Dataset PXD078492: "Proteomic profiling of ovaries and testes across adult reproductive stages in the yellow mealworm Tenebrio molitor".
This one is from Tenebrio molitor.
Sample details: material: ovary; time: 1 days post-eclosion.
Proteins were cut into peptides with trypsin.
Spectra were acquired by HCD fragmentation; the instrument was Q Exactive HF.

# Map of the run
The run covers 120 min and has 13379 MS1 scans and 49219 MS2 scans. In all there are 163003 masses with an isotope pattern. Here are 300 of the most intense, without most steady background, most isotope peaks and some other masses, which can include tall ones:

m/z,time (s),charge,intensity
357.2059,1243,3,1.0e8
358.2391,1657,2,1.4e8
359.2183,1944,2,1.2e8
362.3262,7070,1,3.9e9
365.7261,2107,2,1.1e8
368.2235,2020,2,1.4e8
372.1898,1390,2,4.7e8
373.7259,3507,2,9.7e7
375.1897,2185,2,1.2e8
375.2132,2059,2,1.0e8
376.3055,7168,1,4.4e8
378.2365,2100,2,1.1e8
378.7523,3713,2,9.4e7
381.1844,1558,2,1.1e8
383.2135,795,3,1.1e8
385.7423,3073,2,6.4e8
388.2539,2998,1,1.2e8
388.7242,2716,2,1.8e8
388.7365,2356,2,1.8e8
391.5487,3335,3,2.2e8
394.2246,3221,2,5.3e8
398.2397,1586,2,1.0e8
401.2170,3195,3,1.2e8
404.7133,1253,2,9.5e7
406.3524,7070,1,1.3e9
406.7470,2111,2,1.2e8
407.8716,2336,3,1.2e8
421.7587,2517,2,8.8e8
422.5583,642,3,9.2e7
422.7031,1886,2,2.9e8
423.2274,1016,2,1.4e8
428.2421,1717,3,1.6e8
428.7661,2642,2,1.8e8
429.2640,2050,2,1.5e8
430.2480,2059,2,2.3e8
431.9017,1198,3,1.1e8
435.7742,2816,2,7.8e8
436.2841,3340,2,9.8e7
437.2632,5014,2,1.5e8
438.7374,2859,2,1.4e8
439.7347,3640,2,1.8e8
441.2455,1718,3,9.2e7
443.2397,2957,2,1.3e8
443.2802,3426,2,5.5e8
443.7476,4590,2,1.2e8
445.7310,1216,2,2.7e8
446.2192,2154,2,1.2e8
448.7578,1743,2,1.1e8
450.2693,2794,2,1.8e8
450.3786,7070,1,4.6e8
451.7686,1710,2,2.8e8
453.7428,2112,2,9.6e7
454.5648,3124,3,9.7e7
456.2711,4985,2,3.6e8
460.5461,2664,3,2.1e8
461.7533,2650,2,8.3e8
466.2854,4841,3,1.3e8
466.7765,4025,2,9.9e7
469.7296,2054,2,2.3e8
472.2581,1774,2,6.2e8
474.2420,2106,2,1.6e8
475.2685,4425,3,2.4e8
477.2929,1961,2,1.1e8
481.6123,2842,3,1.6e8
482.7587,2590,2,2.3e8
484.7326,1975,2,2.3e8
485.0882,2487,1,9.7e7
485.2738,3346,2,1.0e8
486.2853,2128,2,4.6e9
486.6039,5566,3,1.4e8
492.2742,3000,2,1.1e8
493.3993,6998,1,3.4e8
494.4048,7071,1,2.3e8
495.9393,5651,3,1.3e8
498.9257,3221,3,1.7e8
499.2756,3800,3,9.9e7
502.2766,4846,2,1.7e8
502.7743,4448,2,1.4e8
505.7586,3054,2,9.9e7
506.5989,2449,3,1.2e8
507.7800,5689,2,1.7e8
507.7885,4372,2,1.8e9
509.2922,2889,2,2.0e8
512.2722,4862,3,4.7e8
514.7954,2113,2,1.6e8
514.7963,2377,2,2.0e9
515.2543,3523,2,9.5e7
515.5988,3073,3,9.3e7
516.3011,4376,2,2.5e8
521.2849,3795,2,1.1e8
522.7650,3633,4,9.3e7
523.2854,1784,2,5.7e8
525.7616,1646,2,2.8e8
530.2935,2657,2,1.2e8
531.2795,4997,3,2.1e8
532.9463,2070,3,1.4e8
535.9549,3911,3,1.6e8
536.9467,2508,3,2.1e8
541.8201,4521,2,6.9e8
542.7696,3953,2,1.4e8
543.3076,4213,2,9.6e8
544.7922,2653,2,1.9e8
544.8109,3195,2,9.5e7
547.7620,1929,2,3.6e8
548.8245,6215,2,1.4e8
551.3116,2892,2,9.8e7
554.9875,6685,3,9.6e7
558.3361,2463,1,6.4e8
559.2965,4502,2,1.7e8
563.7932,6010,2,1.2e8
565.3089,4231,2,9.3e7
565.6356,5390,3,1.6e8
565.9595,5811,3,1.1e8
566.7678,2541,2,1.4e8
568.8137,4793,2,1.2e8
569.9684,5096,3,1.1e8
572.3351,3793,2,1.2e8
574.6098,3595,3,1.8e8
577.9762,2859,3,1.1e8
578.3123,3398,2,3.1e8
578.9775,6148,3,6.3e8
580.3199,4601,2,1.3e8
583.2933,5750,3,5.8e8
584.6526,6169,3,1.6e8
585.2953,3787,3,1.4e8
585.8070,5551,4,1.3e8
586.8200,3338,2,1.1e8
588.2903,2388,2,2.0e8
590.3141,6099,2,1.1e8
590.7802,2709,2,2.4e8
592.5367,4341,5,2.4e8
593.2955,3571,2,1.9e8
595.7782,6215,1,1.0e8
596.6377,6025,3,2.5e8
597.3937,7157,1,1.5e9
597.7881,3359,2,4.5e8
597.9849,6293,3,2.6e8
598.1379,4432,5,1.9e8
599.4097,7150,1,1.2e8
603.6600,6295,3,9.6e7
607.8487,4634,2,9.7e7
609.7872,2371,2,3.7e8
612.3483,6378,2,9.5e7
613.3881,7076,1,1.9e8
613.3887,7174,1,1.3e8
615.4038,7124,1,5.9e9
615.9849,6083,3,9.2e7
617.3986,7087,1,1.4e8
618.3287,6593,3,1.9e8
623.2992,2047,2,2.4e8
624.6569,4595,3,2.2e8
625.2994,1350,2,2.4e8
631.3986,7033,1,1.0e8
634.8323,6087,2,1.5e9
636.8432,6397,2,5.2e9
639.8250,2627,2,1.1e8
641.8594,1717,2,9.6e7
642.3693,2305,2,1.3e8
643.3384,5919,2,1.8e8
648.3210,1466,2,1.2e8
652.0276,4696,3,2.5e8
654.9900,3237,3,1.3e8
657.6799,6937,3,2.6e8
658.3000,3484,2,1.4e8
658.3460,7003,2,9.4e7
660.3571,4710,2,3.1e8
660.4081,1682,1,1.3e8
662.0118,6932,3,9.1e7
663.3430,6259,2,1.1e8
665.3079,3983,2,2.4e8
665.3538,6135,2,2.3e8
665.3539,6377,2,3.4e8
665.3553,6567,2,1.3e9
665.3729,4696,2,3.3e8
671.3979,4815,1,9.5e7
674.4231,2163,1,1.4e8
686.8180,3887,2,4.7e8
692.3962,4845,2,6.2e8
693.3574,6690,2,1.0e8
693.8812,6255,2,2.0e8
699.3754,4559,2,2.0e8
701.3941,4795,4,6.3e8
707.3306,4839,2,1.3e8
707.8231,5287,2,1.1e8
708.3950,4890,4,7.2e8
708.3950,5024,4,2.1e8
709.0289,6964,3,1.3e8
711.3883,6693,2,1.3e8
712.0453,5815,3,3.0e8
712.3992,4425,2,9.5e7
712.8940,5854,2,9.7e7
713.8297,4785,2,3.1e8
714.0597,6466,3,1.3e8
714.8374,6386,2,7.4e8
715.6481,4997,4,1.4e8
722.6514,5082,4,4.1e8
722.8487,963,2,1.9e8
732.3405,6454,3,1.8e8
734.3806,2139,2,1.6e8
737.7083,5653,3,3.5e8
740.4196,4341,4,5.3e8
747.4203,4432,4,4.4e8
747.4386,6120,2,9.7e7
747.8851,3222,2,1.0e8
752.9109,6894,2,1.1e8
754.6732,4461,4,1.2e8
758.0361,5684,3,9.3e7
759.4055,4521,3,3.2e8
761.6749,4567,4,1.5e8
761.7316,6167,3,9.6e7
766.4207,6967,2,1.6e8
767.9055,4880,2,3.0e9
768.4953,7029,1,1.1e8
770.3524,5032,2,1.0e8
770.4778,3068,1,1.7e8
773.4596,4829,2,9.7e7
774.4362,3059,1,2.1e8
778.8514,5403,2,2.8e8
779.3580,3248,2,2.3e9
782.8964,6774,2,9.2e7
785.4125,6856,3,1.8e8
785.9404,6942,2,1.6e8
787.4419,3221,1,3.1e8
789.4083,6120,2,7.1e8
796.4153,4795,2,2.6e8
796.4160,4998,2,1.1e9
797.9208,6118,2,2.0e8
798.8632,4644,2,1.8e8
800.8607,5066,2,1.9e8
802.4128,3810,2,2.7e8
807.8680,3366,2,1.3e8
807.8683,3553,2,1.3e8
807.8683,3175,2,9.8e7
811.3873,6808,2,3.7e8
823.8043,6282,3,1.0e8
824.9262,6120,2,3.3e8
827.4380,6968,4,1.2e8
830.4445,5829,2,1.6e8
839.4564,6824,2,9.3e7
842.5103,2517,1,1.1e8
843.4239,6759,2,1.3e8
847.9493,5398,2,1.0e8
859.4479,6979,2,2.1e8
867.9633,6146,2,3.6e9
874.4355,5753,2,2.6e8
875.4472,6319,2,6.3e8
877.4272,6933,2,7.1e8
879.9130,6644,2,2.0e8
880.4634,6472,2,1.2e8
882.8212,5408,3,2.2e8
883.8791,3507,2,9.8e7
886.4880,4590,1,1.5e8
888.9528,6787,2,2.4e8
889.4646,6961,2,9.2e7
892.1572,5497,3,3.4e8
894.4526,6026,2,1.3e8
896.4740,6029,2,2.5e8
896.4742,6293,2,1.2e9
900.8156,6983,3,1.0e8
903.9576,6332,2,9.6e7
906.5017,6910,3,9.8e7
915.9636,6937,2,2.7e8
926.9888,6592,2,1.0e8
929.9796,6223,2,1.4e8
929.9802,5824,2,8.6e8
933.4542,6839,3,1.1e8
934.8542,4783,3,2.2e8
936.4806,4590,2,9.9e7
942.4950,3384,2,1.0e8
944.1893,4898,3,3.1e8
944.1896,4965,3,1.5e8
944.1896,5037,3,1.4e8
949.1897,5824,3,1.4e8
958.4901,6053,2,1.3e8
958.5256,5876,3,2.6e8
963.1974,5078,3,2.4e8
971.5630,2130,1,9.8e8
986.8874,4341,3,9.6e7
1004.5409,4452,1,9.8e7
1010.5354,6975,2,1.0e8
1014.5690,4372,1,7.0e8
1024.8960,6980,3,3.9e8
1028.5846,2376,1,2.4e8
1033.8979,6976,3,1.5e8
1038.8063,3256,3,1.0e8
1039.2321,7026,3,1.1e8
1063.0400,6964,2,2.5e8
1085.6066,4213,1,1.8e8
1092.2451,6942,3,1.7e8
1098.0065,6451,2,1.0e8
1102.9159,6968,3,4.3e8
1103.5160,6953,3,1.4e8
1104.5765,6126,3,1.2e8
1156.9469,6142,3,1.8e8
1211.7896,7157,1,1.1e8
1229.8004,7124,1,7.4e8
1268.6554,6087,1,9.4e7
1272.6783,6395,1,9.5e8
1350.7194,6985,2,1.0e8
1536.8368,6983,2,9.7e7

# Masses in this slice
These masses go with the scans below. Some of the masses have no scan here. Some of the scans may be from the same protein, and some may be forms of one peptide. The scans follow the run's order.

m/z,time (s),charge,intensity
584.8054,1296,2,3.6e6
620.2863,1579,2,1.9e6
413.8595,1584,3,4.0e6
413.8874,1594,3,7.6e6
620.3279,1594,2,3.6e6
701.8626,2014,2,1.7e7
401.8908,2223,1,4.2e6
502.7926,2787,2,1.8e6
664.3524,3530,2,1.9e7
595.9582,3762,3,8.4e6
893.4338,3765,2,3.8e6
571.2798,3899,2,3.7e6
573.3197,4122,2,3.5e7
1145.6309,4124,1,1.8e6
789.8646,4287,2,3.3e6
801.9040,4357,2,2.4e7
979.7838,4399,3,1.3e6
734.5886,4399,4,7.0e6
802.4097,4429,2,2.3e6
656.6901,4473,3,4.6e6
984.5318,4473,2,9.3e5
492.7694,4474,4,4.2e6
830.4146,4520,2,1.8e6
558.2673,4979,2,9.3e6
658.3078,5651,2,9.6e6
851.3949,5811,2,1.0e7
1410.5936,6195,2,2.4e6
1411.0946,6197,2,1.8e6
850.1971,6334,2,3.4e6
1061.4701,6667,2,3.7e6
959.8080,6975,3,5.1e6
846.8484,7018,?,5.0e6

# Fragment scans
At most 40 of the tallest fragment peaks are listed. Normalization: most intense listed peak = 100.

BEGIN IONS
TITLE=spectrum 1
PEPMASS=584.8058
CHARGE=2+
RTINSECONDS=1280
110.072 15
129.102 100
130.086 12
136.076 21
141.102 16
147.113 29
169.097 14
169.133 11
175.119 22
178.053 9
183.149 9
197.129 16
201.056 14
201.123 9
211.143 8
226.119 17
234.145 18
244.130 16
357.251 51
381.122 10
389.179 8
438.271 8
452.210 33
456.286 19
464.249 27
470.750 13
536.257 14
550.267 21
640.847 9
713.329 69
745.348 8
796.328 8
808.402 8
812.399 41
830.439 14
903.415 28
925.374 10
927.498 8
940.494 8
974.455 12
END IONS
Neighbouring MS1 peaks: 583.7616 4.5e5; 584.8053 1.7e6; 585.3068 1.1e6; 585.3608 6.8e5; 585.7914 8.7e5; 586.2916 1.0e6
ID: LDKVYGC(+57.02)VSK (fair, 75%)
Assignments: 129.102 [y1-H2O] | 713.329 [y6] | 812.399 [y7] | 147.113 [y1] | 136.076 [imm. Y] | 550.267 [y5] | 456.286 [b4] | 234.145 [y2] | 470.750 [y8++] | 130.086 [y1-NH3] | 381.122 [YGC(+57.02) internal] | 201.123 [a2] | 940.494 [y8] | 438.271 [b4-H2O]

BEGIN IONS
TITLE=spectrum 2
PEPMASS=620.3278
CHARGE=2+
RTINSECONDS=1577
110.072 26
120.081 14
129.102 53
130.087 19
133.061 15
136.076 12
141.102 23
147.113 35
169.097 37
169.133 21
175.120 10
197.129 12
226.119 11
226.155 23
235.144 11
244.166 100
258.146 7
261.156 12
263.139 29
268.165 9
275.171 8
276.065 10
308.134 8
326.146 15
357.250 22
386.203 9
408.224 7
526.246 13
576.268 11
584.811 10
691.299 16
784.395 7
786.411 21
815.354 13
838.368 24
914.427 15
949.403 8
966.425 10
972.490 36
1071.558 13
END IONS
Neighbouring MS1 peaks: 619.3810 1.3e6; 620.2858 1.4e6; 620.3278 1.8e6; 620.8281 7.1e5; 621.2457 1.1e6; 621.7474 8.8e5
ID: APVWSNTHTVK (firm, 99%)
Protein: C1 family cathepsin L11 (GEV33_011899, A0A0B5IZ56)
Assignments: 129.102 [y1-H2O] | 169.097 [b2] | 972.490 [y8] | 147.113 [y1] | 110.072 [imm. H] | 141.102 [a2] | 786.411 [y7] | 130.087 [y1-NH3] | 1071.558 [y9] | 584.811 [y10++] | 268.165 [b3]

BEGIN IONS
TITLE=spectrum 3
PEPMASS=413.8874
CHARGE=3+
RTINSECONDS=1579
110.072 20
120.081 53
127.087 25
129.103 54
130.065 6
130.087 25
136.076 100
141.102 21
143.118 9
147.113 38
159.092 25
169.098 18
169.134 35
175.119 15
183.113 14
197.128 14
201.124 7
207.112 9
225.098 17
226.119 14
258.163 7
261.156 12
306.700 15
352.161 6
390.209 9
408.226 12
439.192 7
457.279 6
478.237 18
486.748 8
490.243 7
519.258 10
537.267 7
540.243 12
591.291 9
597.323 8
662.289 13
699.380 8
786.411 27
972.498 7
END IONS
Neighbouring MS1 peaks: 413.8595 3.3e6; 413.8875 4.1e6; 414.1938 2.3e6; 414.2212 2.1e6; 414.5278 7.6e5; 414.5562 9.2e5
Same neutral mass as scan 2, in a different charge state and at about the same time. Shared peaks include that scan's b2, y1, y7 and y8.
ID: APVWSNTHTVK (firm, 99%)
Protein: C1 family cathepsin L11 (GEV33_011899, A0A0B5IZ56)
Assignments: 129.103 [y1-H2O] | 147.113 [y1] | 786.411 [y7] | 159.092 [imm. W] | 130.087 [y1-NH3] | 141.102 [a2] | 110.072 [imm. H] | 478.237 [y8-NH3++] | 169.098 [b2] | 390.209 [y10+++] | 486.748 [y8++] | 699.380 [y6] | 972.498 [y8]

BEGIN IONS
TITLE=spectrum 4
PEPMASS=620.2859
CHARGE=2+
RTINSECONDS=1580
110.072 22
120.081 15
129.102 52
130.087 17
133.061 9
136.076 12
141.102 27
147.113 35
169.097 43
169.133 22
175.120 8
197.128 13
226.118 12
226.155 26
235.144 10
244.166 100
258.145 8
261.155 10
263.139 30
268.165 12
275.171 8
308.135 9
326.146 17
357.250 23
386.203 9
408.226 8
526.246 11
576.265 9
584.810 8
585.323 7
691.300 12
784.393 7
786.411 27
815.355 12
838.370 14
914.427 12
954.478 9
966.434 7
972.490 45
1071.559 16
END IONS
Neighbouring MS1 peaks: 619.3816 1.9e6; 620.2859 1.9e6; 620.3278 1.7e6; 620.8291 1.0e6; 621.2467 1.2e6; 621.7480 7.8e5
ID: TSHVDYEFNK (firm, 99%)
Protein: C1 family cathepsin L11 (GEV33_011899, A0A0B5IZ56)
Assignments: 129.102 [y1-H2O] | 147.113 [y1] | 110.072 [imm. H] | 130.087 [y1-NH3] | 326.146 [b3] | 120.081 [imm. F] | 914.427 [y7] | 815.355 [y6] | 136.076 [imm. Y] | 526.246 [y8++] | 261.155 [y2] | 308.135 [b3-H2O] | 408.226 [y3]

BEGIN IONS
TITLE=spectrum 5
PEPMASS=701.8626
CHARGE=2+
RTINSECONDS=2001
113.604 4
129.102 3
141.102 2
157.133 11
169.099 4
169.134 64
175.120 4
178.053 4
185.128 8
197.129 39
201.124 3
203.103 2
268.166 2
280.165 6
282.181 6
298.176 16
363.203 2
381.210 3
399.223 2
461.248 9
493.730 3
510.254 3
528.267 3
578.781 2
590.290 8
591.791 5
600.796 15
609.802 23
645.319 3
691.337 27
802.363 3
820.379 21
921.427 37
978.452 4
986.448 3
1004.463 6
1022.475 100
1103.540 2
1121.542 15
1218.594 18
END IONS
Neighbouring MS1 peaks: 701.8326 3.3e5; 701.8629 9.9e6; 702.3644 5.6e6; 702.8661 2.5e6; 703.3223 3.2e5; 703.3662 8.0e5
ID: IAPVTTETETNAR (firm, 99%)
Protein: C1 family cathepsin L11 (GEV33_011899, A0A0B5IZ56)
Assignments: 1022.475 [y9] | 169.134 [PV-CO internal] | 197.129 [PV internal] | 921.427 [y8] | 691.337 [y6] | 609.802 [y11++] | 820.379 [y7] | 1218.594 [y11] | 298.176 [PVT internal] | 1121.542 [y10] | 600.796 [y11-H2O++] | 157.133 [a2] | 461.248 [y4] | 185.128 [b2] | 590.290 [y5] | 1004.463 [y9-H2O] | 282.181 [b3] | 280.165 [PVT-H2O internal] | 169.099 [AP internal] | 175.120 [y1] | 528.267 [PVTTE internal] | 201.124 [VT internal] | 802.363 [y7-H2O] | 645.319 [y12++] | 268.166 [APV internal] | 399.223 [PVTT internal] | 1103.540 [y10-H2O] | 141.102 [AP-CO internal] | 203.103 [TT internal]

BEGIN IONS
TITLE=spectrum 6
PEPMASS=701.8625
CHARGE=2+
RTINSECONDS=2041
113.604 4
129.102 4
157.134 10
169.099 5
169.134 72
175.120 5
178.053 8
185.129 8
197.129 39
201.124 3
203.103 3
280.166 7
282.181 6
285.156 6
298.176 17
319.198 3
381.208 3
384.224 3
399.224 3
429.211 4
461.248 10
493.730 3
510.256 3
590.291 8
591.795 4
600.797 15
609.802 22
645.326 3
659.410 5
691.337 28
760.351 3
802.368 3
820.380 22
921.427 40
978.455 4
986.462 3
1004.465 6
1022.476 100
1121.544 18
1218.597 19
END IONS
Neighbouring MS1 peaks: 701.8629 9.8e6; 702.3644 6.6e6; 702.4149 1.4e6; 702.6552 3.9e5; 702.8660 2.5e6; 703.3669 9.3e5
Same precursor as scan 5. Recurring here: that scan's y6, y7, y8, y9, y10, y11, y11++ and y12++.
ID: IAPVTTETETNAR (firm, 99%)
Protein: C1 family cathepsin L11 (GEV33_011899, A0A0B5IZ56)
Assignments: 1022.476 [y9] | 169.134 [PV-CO internal] | 921.427 [y8] | 197.129 [PV internal] | 691.337 [y6] | 609.802 [y11++] | 820.380 [y7] | 1218.597 [y11] | 1121.544 [y10] | 298.176 [PVT internal] | 600.797 [y11-H2O++] | 157.134 [a2] | 461.248 [y4] | 185.129 [b2] | 590.291 [y5] | 280.166 [PVT-H2O internal] | 1004.465 [y9-H2O] | 282.181 [b3] | 175.120 [y1] | 169.099 [AP internal] | 201.124 [VT internal] | 802.368 [y7-H2O] | 203.103 [TT internal] | 399.224 [PVTT internal] | 645.326 [y12++]

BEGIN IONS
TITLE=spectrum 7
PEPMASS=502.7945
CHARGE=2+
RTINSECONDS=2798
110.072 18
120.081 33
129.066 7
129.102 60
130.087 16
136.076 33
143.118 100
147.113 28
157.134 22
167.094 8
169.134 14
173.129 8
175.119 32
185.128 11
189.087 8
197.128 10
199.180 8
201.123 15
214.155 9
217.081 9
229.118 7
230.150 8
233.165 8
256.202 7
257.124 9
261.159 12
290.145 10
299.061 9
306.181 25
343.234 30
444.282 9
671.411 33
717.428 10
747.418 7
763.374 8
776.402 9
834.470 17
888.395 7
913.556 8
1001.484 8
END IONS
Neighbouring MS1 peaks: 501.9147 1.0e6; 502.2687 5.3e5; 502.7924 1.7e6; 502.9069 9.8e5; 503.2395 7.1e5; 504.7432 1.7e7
ID: (+57.02)-LYGAVTPVK (good, 90%)
Protein: C1 family cathepsin L11 (GEV33_011899, A0A0B5IZ56)
Assignments: 143.118 [a1] | 129.102 [y1-H2O] | 136.076 [imm. Y] | 671.411 [y7] | 343.234 [y3] | 147.113 [y1] | 306.181 [a2] | 834.470 [y8] | 130.087 [y1-NH3] | 201.123 [VT internal] | 169.134 [PV-CO internal] | 197.128 [PV internal] | 444.282 [y4] | 173.129 [VT-CO internal] | 129.066 [GA internal]

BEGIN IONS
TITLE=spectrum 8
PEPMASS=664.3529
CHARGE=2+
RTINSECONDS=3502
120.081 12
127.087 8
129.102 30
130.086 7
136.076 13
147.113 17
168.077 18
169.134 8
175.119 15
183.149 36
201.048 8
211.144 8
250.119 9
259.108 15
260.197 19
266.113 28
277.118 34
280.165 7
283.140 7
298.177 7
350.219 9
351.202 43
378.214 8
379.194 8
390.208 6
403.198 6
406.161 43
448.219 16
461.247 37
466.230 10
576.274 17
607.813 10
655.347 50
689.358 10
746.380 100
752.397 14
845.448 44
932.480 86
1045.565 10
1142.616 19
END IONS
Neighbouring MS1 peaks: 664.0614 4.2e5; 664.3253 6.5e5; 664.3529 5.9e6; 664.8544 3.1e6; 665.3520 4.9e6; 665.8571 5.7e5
ID: QGPISVGIDASQR (firm, 99%)
Protein: C1 family cathepsin L11 (GEV33_011899, A0A0B5IZ56)
Assignments: 746.380 [y7] | 932.480 [y9] | 655.347 [p-H2O++] | 845.448 [y8] | 461.247 [y4] | 183.149 [PI-CO internal] | 266.113 [b3-NH3] | 1142.616 [y11] | 168.077 [b2-H2O] | 576.274 [y5] | 175.119 [y1] | 1045.565 [y10] | 466.230 [b5-NH3] | 689.358 [y6] | 378.214 [b4-H2O] | 379.194 [b4-NH3] | 211.144 [PI internal] | 280.165 [PIS-H2O internal] | 298.177 [PIS internal] | 283.140 [b3] | 390.208 [y3]

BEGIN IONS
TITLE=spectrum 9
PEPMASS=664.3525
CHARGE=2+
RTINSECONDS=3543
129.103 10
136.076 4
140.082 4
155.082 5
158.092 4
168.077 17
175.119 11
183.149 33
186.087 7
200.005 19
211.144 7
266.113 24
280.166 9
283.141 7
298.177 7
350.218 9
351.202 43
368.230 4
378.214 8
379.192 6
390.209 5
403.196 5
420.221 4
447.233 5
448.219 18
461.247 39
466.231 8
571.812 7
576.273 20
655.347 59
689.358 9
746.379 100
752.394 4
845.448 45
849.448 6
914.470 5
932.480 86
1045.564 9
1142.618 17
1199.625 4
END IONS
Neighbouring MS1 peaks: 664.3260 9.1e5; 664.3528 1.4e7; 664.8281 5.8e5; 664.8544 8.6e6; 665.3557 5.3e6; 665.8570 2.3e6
Same precursor as scan 8. Shared peaks include that scan's y4, y5, y6, y7, y8, y9, y10 and y11.
ID: QGPISVGIDASQR (firm, 99%)
Protein: C1 family cathepsin L11 (GEV33_011899, A0A0B5IZ56)
Assignments: 746.379 [y7] | 932.480 [y9] | 655.347 [p-H2O++] | 845.448 [y8] | 461.247 [y4] | 183.149 [PI-CO internal] | 266.113 [b3-NH3] | 576.273 [y5] | 1142.618 [y11] | 168.077 [b2-H2O] | 175.119 [y1] | 689.358 [y6] | 1045.564 [y10] | 280.166 [PIS-H2O internal] | 378.214 [b4-H2O] | 466.231 [b5-NH3] | 571.812 [y11++] | 283.141 [b3] | 298.177 [PIS internal] | 211.144 [PI internal] | 186.087 [b2] | 849.448 [b9-H2O] | 914.470 [y9-H2O] | 390.209 [y3] | 155.082 [GP internal] | 158.092 [a2]

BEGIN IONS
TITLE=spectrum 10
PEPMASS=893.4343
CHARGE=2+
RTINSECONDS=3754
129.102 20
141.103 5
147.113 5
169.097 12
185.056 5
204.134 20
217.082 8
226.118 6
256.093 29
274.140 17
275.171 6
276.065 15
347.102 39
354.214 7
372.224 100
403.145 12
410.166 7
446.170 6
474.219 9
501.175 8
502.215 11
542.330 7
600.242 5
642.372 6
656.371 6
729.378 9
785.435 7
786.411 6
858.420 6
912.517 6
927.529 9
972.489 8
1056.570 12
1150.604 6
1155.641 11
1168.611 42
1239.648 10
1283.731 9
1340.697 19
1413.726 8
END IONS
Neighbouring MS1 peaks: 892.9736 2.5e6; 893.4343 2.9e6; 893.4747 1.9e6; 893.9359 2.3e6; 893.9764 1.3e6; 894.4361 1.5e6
Relative to scan 2, the neutral mass is about 546.21 Da heavier. Shared peaks include scan 2's y1, y7 and y8.
ID: DC(+57.02)AVTAPVWSNTHTVK (firm, 99%)
Protein: C1 family cathepsin L11 (GEV33_011899, A0A0B5IZ56)
Assignments: 1168.611 [y10] | 347.102 [b3] | 129.102 [y1-H2O] | 1340.697 [y12] | 276.065 [b2] | 1239.648 [y11] | 972.489 [y8] | 1150.604 [y10-H2O] | 446.170 [b4] | 786.411 [y7] | 147.113 [y1] | 600.242 [b6-H2O]

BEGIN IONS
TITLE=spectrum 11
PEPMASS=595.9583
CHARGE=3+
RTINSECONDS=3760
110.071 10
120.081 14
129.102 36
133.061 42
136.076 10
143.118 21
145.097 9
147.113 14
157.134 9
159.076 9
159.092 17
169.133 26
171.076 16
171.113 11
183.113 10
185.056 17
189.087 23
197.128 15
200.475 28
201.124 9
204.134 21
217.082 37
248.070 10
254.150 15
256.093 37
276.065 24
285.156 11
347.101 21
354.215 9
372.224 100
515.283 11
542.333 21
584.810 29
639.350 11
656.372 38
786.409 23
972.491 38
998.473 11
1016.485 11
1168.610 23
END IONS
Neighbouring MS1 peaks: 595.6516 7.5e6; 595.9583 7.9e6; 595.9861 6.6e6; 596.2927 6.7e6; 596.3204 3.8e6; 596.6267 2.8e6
Same neutral mass as scan 10, in a different charge state and at about the same time. The peaks in common include scan 10's b2, b3, y1, y7, y8 and y10.
ID: DC(+57.02)AVTAPVWSNTHTVK (good, 90%)
Protein: C1 family cathepsin L11 (GEV33_011899, A0A0B5IZ56)
Assignments: 972.491 [y8] | 129.102 [y1-H2O] | 584.810 [y10++] | 276.065 [b2] | 1168.610 [y10] | 786.409 [y7] | 347.101 [b3] | 159.092 [imm. W] | 147.113 [y1] | 110.071 [imm. H] | 248.070 [a2]

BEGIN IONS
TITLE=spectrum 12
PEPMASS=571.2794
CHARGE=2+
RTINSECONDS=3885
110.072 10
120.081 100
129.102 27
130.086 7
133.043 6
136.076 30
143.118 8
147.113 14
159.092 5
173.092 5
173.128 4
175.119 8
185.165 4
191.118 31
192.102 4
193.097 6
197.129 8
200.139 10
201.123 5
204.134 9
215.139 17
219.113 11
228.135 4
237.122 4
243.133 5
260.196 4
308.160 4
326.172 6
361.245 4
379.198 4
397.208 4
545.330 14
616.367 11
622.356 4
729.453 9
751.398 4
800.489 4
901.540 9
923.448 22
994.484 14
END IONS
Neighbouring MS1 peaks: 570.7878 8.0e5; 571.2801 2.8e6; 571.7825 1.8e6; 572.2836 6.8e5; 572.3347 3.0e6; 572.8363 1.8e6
ID: YTMWLHYK (tentative, 60%)
Protein: C1 family cathepsin L11 (GEV33_011899, A0A0B5IZ56), if the peptide is right
Assignments: 136.076 [imm. Y] | 129.102 [y1-H2O] | 147.113 [y1] | 110.072 [imm. H] | 130.086 [y1-NH3] | 159.092 [imm. W] | 237.122 [a2]

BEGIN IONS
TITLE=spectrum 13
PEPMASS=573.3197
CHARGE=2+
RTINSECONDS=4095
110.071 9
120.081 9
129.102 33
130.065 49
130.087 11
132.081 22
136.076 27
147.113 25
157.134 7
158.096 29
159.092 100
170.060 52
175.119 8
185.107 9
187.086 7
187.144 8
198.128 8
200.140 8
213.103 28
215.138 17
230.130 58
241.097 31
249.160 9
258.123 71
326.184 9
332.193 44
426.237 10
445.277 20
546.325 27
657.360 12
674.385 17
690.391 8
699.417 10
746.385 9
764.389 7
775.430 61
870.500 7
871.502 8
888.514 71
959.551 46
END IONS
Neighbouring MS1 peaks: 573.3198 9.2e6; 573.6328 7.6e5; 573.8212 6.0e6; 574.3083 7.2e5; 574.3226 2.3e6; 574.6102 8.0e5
ID: WALTQTIGQK (firm, 99%)
Protein: C1 family cathepsin L11 (GEV33_011899, A0A0B5IZ56)
Assignments: 159.092 [imm. W] | 888.514 [y8] | 258.123 [b2] | 775.430 [y7] | 230.130 [a2] | 959.551 [y9] | 332.193 [y3] | 129.102 [y1-H2O] | 546.325 [y5] | 147.113 [y1] | 445.277 [y4] | 215.138 [LT internal] | 674.385 [y6] | 657.360 [y6-NH3] | 130.087 [y1-NH3] | 187.144 [LT-CO internal] | 870.500 [y8-H2O]

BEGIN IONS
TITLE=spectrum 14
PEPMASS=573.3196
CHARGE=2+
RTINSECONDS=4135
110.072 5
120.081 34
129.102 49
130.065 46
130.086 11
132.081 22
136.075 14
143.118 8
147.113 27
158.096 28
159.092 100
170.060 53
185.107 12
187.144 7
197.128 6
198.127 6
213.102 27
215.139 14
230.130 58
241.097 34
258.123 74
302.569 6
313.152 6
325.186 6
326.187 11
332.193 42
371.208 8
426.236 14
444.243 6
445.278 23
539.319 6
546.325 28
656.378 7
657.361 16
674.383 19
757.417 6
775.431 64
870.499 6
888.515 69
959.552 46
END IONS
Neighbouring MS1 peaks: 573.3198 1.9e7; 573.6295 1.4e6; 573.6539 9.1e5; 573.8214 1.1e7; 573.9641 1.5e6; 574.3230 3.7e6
The same precursor as scan 13. Recurring here: that scan's y1, y3, y4, y5, y6, y7, y8 and y9.
ID: WALTQTIGQK (firm, 99%)
Protein: C1 family cathepsin L11 (GEV33_011899, A0A0B5IZ56)
Assignments: 159.092 [imm. W] | 258.123 [b2] | 888.515 [y8] | 775.431 [y7] | 230.130 [a2] | 129.102 [y1-H2O] | 959.552 [y9] | 332.193 [y3] | 546.325 [y5] | 147.113 [y1] | 445.278 [y4] | 674.383 [y6] | 657.361 [y6-NH3] | 215.139 [LT internal] | 130.086 [y1-NH3] | 371.208 [b3] | 187.144 [LT-CO internal] | 656.378 [y6-H2O] | 757.417 [y7-H2O] | 197.128 [LT-H2O internal] | 870.499 [y8-H2O] | 444.243 [LTQT internal]

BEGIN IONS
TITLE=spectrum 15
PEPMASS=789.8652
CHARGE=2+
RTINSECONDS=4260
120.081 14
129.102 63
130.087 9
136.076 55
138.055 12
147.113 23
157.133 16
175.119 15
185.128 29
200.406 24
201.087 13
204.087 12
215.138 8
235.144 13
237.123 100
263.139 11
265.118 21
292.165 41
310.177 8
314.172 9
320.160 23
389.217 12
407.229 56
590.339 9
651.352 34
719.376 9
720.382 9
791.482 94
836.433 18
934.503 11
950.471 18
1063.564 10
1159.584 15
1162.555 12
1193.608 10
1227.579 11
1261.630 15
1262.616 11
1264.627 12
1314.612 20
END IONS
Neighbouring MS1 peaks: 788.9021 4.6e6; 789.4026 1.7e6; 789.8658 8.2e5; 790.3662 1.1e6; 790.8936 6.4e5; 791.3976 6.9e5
ID: TYSGGYNGGAPFPYK (firm, 99%)
Protein: C1 family cathepsin L11 (GEV33_011899, A0A0B5IZ56)
Assignments: 237.123 [a2] | 129.102 [y1-H2O] | 407.229 [y3] | 136.076 [imm. Y] | 292.165 [y2-H2O] | 651.352 [y5] | 147.113 [y1] | 265.118 [b2] | 1314.612 [y13] | 950.471 [y9] | 836.433 [y8] | 120.081 [imm. F] | 389.217 [y3-H2O] | 1227.579 [y12] | 130.087 [y1-NH3] | 310.177 [y2]

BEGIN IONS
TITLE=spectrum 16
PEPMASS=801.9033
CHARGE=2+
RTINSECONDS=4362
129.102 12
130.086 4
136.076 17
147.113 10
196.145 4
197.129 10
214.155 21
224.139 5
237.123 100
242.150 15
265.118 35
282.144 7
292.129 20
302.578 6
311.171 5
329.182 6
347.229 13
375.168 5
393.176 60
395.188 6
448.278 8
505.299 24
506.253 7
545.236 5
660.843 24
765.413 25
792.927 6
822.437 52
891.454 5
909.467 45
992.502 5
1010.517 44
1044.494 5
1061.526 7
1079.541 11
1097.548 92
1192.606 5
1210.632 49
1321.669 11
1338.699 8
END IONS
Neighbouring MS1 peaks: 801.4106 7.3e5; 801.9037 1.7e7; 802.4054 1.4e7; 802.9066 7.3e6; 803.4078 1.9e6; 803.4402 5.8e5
ID: TYQLSTSGPYGTSLK (firm, 99%)
Protein: C1 family cathepsin L11 (GEV33_011899, A0A0B5IZ56)
Assignments: 237.123 [a2] | 1097.548 [y11] | 393.176 [b3] | 822.437 [y8] | 1210.632 [y12] | 909.467 [y9] | 1010.517 [y10] | 265.118 [b2] | 765.413 [y7] | 505.299 [y5] | 660.843 [y13-H2O++] | 214.155 [QL-CO internal] | 292.129 [YQ internal] | 136.076 [imm. Y] | 242.150 [QL internal] | 347.229 [y3] | 129.102 [y1-H2O] | 1079.541 [y11-H2O] | 1321.669 [y13-NH3] | 147.113 [y1] | 448.278 [y4] | 1338.699 [y13] | 329.182 [QLS internal] | 311.171 [QLS-H2O internal] | 375.168 [b3-H2O] | 891.454 [y9-H2O] | 992.502 [y10-H2O] | 130.086 [y1-NH3]

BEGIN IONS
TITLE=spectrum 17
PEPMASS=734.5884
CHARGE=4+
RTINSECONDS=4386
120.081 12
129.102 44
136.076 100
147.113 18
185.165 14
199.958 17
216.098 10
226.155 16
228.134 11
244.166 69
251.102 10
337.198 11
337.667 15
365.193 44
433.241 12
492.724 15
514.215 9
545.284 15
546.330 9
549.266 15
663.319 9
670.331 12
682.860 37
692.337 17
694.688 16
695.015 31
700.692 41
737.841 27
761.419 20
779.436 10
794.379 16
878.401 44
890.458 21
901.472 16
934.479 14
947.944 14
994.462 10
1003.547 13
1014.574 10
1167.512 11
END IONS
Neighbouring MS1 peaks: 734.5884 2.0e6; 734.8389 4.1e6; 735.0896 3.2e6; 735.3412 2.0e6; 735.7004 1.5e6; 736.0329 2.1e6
ID: HGGIPTEADYGSYLGQDGYC(+57.02)HADKVPK (good, 90%)
Protein: C1 family cathepsin L11 (GEV33_011899, A0A0B5IZ56)
Assignments: 136.076 [imm. Y] | 244.166 [y2] | 129.102 [y1-H2O] | 365.193 [b4] | 878.401 [b9] | 737.841 [y13++] | 147.113 [y1] | 692.337 [b7] | 794.379 [y14++] | 226.155 [y2-H2O] | 337.667 [b7-H2O++] | 545.284 [b6-H2O] | 947.944 [y17++] | 228.134 [GGI internal] | 337.198 [a4] | 1167.512 [b12-H2O] | 251.102 [SY internal] | 514.215 [PTEAD internal]

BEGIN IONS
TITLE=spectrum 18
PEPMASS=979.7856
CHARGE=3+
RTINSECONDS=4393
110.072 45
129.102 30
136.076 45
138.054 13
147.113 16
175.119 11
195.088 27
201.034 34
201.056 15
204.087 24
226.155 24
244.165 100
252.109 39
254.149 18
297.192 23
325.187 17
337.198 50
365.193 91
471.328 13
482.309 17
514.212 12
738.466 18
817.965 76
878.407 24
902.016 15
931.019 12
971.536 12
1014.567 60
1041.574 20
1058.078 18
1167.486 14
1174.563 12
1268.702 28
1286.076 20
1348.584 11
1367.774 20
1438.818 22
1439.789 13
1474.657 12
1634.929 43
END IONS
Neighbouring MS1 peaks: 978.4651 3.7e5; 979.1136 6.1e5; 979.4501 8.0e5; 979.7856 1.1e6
ID: HGGIPTEADYGSYLGQDGYC(+57.02)HADKVPK picked at isotope +2 (good, 90%)
Protein: C1 family cathepsin L11 (GEV33_011899, A0A0B5IZ56)
Assignments: 244.165 [y2] | 365.193 [b4] | 337.198 [a4] | 110.072 [imm. H] | 136.076 [imm. Y] | 252.109 [b3] | 129.102 [y1-H2O] | 195.088 [b2] | 226.155 [y2-H2O] | 878.407 [b9] | 1286.076 [y23++] | 325.187 [GGIP internal] | 147.113 [y1] | 471.328 [y4] | 514.212 [PTEAD internal] | 1174.563 [y10] | 1474.657 [y13] | 1348.584 [b13]

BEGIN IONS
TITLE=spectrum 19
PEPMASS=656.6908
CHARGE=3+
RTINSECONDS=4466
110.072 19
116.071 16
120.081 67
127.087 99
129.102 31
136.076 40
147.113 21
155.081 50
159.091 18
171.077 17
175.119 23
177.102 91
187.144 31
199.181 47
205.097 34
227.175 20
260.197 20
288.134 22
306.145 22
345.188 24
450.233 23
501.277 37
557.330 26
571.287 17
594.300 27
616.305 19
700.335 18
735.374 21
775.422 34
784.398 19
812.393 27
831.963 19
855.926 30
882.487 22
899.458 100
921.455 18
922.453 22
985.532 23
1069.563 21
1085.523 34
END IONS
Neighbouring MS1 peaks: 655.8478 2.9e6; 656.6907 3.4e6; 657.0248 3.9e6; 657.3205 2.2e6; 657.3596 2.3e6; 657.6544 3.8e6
ID: GFTLTVNHLADKNPAELK (good, 90%)
Protein: C1 family cathepsin L11 (GEV33_011899, A0A0B5IZ56)
Assignments: 177.102 [a2] | 120.081 [imm. F] | 205.097 [b2] | 775.422 [y14++] | 129.102 [y1-H2O] | 557.330 [y5] | 985.532 [y9] | 306.145 [b3] | 288.134 [b3-H2O] | 882.487 [y16++] | 147.113 [y1] | 260.197 [y2] | 831.963 [y15++] | 110.072 [imm. H]

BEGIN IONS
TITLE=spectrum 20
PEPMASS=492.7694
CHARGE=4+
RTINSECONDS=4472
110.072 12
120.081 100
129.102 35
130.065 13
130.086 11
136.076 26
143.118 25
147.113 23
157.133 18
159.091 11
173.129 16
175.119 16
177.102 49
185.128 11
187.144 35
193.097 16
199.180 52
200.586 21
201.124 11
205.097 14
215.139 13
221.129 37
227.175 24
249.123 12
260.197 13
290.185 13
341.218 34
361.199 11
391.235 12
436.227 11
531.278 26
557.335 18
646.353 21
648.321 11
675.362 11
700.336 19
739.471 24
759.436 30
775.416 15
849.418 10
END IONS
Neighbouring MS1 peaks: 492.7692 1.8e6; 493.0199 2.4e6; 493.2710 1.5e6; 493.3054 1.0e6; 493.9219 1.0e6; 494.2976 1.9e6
The same neutral mass as scan 19, in a different charge state and at about the same time. Shared peaks include that scan's b2, y1, y2, y5 and y14++.
ID: GFTLTVNHLADKNPAELK (good, 90%)
Protein: C1 family cathepsin L11 (GEV33_011899, A0A0B5IZ56)
Assignments: 120.081 [imm. F] | 177.102 [a2] | 129.102 [y1-H2O] | 147.113 [y1] | 557.335 [y5] | 775.416 [y14++] | 205.097 [b2] | 260.197 [y2] | 110.072 [imm. H] | 391.235 [y7-H2O++] | 130.086 [y1-NH3] | 675.362 [y12++]

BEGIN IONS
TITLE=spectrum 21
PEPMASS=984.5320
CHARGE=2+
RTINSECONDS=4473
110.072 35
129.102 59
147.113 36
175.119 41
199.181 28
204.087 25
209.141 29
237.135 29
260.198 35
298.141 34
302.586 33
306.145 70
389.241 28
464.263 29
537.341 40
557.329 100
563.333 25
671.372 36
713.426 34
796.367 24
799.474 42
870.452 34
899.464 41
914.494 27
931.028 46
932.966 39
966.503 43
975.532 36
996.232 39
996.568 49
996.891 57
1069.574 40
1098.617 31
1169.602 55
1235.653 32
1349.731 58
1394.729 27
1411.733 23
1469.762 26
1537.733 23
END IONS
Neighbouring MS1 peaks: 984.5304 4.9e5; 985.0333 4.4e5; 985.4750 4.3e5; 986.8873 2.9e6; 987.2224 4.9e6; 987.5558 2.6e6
Same neutral mass as scan 20, in a different charge state and at about the same time. Shared peaks include that scan's y1, y2 and y5.
ID: GFTLTVNHLADKNPAELK (firm, 99%)
Protein: C1 family cathepsin L11 (GEV33_011899, A0A0B5IZ56)
Assignments: 557.329 [y5] | 306.145 [b3] | 129.102 [y1-H2O] | 1349.731 [y12] | 1169.602 [b11] | 966.503 [b9-NH3] | 799.474 [y7] | 671.372 [y6] | 147.113 [y1] | 975.532 [p-H2O++] | 260.198 [y2] | 110.072 [imm. H] | 870.452 [b8] | 298.141 [PAE internal] | 1098.617 [y10] | 464.263 [VNHL internal] | 389.241 [y3] | 914.494 [y8] | 1394.729 [b13-NH3] | 1411.733 [b13]

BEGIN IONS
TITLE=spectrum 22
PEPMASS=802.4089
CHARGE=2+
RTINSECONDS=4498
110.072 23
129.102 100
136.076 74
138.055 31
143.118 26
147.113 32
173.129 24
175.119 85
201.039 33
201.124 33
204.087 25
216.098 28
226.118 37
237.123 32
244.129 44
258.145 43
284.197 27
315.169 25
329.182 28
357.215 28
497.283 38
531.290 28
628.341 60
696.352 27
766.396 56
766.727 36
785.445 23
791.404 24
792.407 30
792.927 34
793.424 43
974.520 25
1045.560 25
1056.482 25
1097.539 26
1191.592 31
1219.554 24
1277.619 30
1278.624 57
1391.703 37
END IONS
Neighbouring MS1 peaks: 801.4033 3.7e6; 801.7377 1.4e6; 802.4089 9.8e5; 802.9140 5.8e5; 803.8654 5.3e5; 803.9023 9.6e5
ID: TGVATEAGDTNVEVLK (fair, 80%)
Protein: Uncharacterized protein (GEV33_002021, A0A8J6HU37), if the peptide is right
Assignments: 129.102 [y1-H2O] | 258.145 [b3] | 147.113 [y1] | 329.182 [b4] | 1045.560 [y10] | 974.520 [y9] | 785.445 [y7-NH3]

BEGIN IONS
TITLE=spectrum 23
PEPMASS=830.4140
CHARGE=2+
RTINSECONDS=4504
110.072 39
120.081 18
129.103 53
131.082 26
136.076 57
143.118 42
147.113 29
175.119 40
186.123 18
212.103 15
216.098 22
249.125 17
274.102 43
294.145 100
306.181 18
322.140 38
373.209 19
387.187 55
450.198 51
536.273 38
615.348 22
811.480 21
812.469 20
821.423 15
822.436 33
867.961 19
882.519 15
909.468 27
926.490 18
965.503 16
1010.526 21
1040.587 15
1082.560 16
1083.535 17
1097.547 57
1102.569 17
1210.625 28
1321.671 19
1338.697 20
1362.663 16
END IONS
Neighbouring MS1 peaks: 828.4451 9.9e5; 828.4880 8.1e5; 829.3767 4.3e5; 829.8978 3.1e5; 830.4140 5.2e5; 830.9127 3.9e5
Relative to scan 16, this peptide measures about 57.02 Da heavier. Recurring here: that scan's y1, y8, y9, y11, y12 and y13. Moved by the same mass: scan 16's b2 to 322.140, b3 to 450.198.
ID: (+57.02)-TYQLSTSGPYGTSLK (tentative, 50%)
Protein: C1 family cathepsin L11 (GEV33_011899, A0A0B5IZ56), if the peptide is right
Assignments: 294.145 [a2] | 1097.547 [y11] | 136.076 [imm. Y] | 129.103 [y1-H2O] | 450.198 [b3] | 322.140 [b2] | 822.436 [y8] | 147.113 [y1] | 1210.625 [y12] | 909.468 [y9] | 131.082 [a1] | 1338.697 [y13] | 1321.671 [y13-NH3]

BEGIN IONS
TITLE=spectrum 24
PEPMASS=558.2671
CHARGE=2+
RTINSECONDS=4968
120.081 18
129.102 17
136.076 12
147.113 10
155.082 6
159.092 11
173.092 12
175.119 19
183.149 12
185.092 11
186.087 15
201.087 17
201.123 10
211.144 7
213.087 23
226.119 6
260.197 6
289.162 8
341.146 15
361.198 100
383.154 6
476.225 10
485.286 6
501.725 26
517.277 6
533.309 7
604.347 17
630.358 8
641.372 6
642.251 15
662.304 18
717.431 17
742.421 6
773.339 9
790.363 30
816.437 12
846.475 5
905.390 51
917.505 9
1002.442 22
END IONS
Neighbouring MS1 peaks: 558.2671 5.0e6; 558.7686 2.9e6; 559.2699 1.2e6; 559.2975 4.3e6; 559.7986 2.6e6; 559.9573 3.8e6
ID: LPDQWDWR (firm, 99%)
Protein: C1 family cathepsin L11 (GEV33_011899, A0A0B5IZ56)
Assignments: 361.198 [y2] | 905.390 [y6] | 790.363 [y5] | 501.725 [y7++] | 213.087 [PD internal] | 1002.442 [y7] | 175.119 [y1] | 662.304 [y4] | 341.146 [PDQ internal] | 642.251 [PDQWD internal] | 183.149 [a2] | 185.092 [PD-CO internal] | 159.092 [imm. W] | 476.225 [y3] | 773.339 [y5-NH3] | 211.144 [b2]

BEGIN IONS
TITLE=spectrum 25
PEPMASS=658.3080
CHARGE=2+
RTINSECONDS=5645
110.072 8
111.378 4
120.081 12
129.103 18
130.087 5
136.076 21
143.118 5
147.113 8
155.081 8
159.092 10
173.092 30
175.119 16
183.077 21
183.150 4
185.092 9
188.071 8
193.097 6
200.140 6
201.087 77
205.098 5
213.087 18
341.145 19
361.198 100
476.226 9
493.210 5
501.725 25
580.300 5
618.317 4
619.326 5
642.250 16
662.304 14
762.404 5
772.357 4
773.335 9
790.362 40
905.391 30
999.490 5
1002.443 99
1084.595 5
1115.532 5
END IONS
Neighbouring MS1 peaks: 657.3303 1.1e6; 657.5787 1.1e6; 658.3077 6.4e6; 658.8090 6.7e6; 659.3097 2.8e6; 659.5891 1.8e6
Compared with scan 24, this peptide measures about 200.08 Da heavier. Recurring here: that scan's y1, y2, y3, y4, y5, y6, y7 and y7++.
ID: EALPDQWDWR (firm, 99%)
Protein: C1 family cathepsin L11 (GEV33_011899, A0A0B5IZ56)
Assignments: 361.198 [y2] | 1002.443 [y7] | 201.087 [b2] | 790.362 [y5] | 173.092 [a2] | 905.391 [y6] | 501.725 [y7++] | 183.077 [b2-H2O] | 341.145 [PDQ internal] | 213.087 [PD internal] | 175.119 [y1] | 642.250 [PDQWD internal] | 662.304 [y4] | 159.092 [imm. W] | 476.226 [y3] | 185.092 [PD-CO internal] | 773.335 [y5-NH3] | 1115.532 [y8] | 493.210 [y7-NH3++] | 772.357 [y5-H2O]

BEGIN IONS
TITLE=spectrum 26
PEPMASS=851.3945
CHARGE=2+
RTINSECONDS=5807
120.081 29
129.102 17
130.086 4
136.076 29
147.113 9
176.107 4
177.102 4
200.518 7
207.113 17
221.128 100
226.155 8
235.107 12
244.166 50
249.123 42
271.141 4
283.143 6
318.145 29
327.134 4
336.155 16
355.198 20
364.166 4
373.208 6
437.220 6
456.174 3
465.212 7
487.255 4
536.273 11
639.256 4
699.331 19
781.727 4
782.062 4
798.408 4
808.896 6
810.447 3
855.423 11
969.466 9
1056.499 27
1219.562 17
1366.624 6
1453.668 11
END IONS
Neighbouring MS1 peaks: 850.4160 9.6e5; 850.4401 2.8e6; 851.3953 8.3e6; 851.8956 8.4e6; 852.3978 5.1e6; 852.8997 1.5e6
ID: TFSFYSNGVYYEPK (firm, 99%)
Protein: C1 family cathepsin L11 (GEV33_011899, A0A0B5IZ56)
Assignments: 221.128 [a2] | 244.166 [y2] | 249.123 [b2] | 120.081 [imm. F] | 318.145 [b3-H2O] | 136.076 [imm. Y] | 1056.499 [y9] | 355.198 [y3-H2O] | 699.331 [y5] | 1219.562 [y10] | 129.102 [y1-H2O] | 207.113 [FS-CO internal] | 336.155 [b3] | 235.107 [FS internal] | 855.423 [y7] | 1453.668 [y12] | 536.273 [y4] | 969.466 [y8] | 147.113 [y1] | 226.155 [y2-H2O] | 465.212 [b4-H2O] | 373.208 [y3] | 1366.624 [y11] | 130.086 [y1-NH3] | 798.408 [y6] | 327.134 [YY internal] | 271.141 [NGV internal] | 456.174 [YYE internal]

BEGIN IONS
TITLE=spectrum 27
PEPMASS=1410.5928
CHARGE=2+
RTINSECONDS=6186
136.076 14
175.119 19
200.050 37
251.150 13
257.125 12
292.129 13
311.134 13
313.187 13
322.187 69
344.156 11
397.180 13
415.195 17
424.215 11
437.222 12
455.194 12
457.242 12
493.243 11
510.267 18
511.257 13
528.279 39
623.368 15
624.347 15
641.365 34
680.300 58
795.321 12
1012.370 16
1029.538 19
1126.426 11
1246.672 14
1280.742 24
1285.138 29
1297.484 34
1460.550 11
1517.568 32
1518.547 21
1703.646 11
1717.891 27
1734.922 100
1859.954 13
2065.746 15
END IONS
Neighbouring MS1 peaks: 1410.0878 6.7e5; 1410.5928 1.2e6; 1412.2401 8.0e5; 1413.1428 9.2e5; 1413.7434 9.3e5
ID: LSQQALIDC(+57.02)SWGYGNNGC(+57.02)DGGEDFR picked at isotope +1 (firm, 99%)
Protein: C1 family cathepsin L11 (GEV33_011899, A0A0B5IZ56)
Assignments: 322.187 [y2] | 680.300 [y6] | 528.279 [b5] | 1297.484 [y12] | 641.365 [b6] | 1517.568 [y14] | 175.119 [y1] | 510.267 [b5-H2O] | 415.195 [SQQA internal] | 1012.370 [y9] | 2065.746 [y18] | 136.076 [imm. Y] | 313.187 [QAL internal] | 511.257 [b5-NH3] | 795.321 [y7] | 257.125 [QQ internal] | 457.242 [b4] | 437.222 [y3] | 344.156 [SQQ internal] | 1460.550 [y13] | 1126.426 [y10] | 1703.646 [y15]

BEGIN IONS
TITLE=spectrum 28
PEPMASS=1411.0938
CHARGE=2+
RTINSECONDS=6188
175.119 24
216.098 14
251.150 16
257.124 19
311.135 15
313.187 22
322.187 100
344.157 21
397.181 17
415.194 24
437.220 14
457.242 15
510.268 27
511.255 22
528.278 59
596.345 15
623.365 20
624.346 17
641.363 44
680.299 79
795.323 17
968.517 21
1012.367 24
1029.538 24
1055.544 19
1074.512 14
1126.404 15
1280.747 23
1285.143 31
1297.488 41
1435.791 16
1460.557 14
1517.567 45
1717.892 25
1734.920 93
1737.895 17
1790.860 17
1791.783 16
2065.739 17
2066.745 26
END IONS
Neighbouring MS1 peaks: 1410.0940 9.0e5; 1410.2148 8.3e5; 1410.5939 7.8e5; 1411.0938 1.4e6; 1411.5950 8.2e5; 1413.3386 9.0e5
ID: LSQQALIDC(+57.02)SWGYGNNGC(+57.02)DGGEDFR picked at isotope +2 (firm, 99%)
Protein: C1 family cathepsin L11 (GEV33_011899, A0A0B5IZ56)
Assignments: 322.187 [y2] | 680.299 [y6] | 528.278 [b5] | 1517.567 [y14] | 641.363 [b6] | 1297.488 [y12] | 510.268 [b5-H2O] | 2066.745 [y18 M+1] | 415.194 [SQQA internal] | 1012.367 [y9] | 175.119 [y1] | 313.187 [QAL internal] | 511.255 [b5-NH3] | 344.157 [SQQ internal] | 257.124 [QQ internal] | 795.323 [y7] | 2065.739 [y18] | 457.242 [b4] | 437.220 [y3] | 216.098 [SQ internal] | 1460.557 [y13]

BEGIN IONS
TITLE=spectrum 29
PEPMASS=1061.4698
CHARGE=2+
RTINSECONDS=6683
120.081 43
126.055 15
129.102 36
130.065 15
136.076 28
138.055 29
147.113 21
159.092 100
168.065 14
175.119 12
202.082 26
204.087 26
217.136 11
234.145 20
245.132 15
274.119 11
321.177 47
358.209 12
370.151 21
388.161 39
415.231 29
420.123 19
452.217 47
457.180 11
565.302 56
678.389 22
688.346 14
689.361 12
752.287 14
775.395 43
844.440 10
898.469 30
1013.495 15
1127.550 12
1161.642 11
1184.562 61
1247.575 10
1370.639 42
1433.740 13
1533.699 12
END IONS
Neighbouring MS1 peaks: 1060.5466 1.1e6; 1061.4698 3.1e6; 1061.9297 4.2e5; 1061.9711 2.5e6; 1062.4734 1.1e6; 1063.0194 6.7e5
ID: NSWSNYWGNDGYILMSSK (firm, 99%)
Protein: C1 family cathepsin L11 (GEV33_011899, A0A0B5IZ56)
Assignments: 159.092 [imm. W] | 1184.562 [y11] | 565.302 [y5] | 321.177 [y3] | 452.217 [y4] | 1370.639 [y12] | 388.161 [b3] | 129.102 [y1-H2O] | 898.469 [y8] | 136.076 [imm. Y] | 202.082 [b2] | 678.389 [y6] | 147.113 [y1] | 370.151 [b3-H2O] | 234.145 [y2] | 1013.495 [y9] | 245.132 [LM internal] | 1533.699 [y13] | 217.136 [LM-CO internal] | 274.119 [SW internal] | 457.180 [b4-H2O]

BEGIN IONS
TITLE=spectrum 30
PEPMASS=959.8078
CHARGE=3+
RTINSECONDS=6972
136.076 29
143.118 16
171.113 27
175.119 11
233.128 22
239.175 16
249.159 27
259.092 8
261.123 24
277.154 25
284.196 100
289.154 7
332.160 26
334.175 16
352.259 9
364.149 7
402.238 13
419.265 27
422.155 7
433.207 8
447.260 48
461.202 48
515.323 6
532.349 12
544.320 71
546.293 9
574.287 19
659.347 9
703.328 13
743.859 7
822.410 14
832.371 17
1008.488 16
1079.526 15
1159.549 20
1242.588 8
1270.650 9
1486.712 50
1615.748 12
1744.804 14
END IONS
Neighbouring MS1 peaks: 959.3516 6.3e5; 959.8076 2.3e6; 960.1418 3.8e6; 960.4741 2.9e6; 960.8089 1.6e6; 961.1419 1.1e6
ID: GILYIPYAEIEEPFYAWYDGPSKR (firm, 99%)
Protein: C1 family cathepsin L11 (GEV33_011899, A0A0B5IZ56)
Assignments: 284.196 [b3] | 544.320 [y5] | 1486.712 [y12] | 461.202 [PYAE internal] | 447.260 [b4] | 136.076 [imm. Y] | 419.265 [a4] | 171.113 [b2] | 249.159 [LY-CO internal] | 332.160 [PYA internal] | 277.154 [LY internal] | 261.123 [PY internal] | 233.128 [PY-CO internal] | 1159.549 [y19++] | 574.287 [PYAEI internal] | 143.118 [a2] | 1008.488 [y8] | 1079.526 [y9] | 822.410 [y7] | 1744.804 [y14] | 703.328 [PYAEIE internal] | 1615.748 [y13] | 175.119 [y1] | 659.347 [y6] | 1242.588 [y10] | 259.092 [EE internal] | 743.859 [y12++] | 364.149 [YAE internal]

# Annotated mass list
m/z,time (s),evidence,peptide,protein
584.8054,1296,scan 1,LDKVYGC(+57.02)VSK (uncertain),-
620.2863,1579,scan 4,TSHVDYEFNK,C1 family cathepsin L11 (A0A0B5IZ56)
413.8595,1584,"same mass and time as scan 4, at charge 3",TSHVDYEFNK,C1 family cathepsin L11 (A0A0B5IZ56)
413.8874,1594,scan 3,APVWSNTHTVK,C1 family cathepsin L11 (A0A0B5IZ56)
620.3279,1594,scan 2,APVWSNTHTVK,C1 family cathepsin L11 (A0A0B5IZ56)
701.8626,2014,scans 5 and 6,IAPVTTETETNAR,C1 family cathepsin L11 (A0A0B5IZ56)
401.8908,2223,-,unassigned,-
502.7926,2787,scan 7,(+57.02)-LYGAVTPVK,C1 family cathepsin L11 (A0A0B5IZ56)
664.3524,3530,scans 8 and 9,QGPISVGIDASQR,C1 family cathepsin L11 (A0A0B5IZ56)
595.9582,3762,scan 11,DC(+57.02)AVTAPVWSNTHTVK,C1 family cathepsin L11 (A0A0B5IZ56)
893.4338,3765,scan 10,DC(+57.02)AVTAPVWSNTHTVK,C1 family cathepsin L11 (A0A0B5IZ56)
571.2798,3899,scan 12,YTMWLHYK (uncertain),"C1 family cathepsin L11 (A0A0B5IZ56), if the peptide is right"
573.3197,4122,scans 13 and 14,WALTQTIGQK,C1 family cathepsin L11 (A0A0B5IZ56)
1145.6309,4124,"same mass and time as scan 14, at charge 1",WALTQTIGQK,C1 family cathepsin L11 (A0A0B5IZ56)
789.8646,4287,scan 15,TYSGGYNGGAPFPYK,C1 family cathepsin L11 (A0A0B5IZ56)
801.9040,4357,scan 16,TYQLSTSGPYGTSLK,C1 family cathepsin L11 (A0A0B5IZ56)
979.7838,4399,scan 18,HGGIPTEADYGSYLGQDGYC(+57.02)HADKVPK picked at isotope +2,C1 family cathepsin L11 (A0A0B5IZ56)
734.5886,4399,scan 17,HGGIPTEADYGSYLGQDGYC(+57.02)HADKVPK,C1 family cathepsin L11 (A0A0B5IZ56)
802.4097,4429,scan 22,TGVATEAGDTNVEVLK (uncertain),"Uncharacterized protein (A0A8J6HU37), if the peptide is right"
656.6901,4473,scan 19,GFTLTVNHLADKNPAELK,C1 family cathepsin L11 (A0A0B5IZ56)
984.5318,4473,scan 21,GFTLTVNHLADKNPAELK,C1 family cathepsin L11 (A0A0B5IZ56)
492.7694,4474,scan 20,GFTLTVNHLADKNPAELK,C1 family cathepsin L11 (A0A0B5IZ56)
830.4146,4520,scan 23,(+57.02)-TYQLSTSGPYGTSLK (uncertain),"C1 family cathepsin L11 (A0A0B5IZ56), if the peptide is right"
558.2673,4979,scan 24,LPDQWDWR,C1 family cathepsin L11 (A0A0B5IZ56)
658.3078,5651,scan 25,EALPDQWDWR,C1 family cathepsin L11 (A0A0B5IZ56)
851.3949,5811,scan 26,TFSFYSNGVYYEPK,C1 family cathepsin L11 (A0A0B5IZ56)
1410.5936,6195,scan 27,LSQQALIDC(+57.02)SWGYGNNGC(+57.02)DGGEDFR picked at isotope +1,C1 family cathepsin L11 (A0A0B5IZ56)
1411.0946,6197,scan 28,LSQQALIDC(+57.02)SWGYGNNGC(+57.02)DGGEDFR picked at isotope +2,C1 family cathepsin L11 (A0A0B5IZ56)
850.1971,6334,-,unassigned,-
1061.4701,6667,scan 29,NSWSNYWGNDGYILMSSK,C1 family cathepsin L11 (A0A0B5IZ56)
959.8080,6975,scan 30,GILYIPYAEIEEPFYAWYDGPSKR,C1 family cathepsin L11 (A0A0B5IZ56)
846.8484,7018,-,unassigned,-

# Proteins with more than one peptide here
- Scans 2, 3, 4, 5, 6, 7, 8, 9, 10, 11, 13, 14, 15, 16, 17, 18, 19, 20, 21, 24, 25, 26, 27, 28, 29 and 30: 17 peptides of C1 family cathepsin L11 (GEV33_011899, A0A0B5IZ56). These scans cover residues 20-59, 71-98, 139-148, 242-251, 289-306, 312-326, 331-349, 381-405, 413-439, 464-490 and 520-537 of its 552 residues. Scans 12 and 23 may belong here too.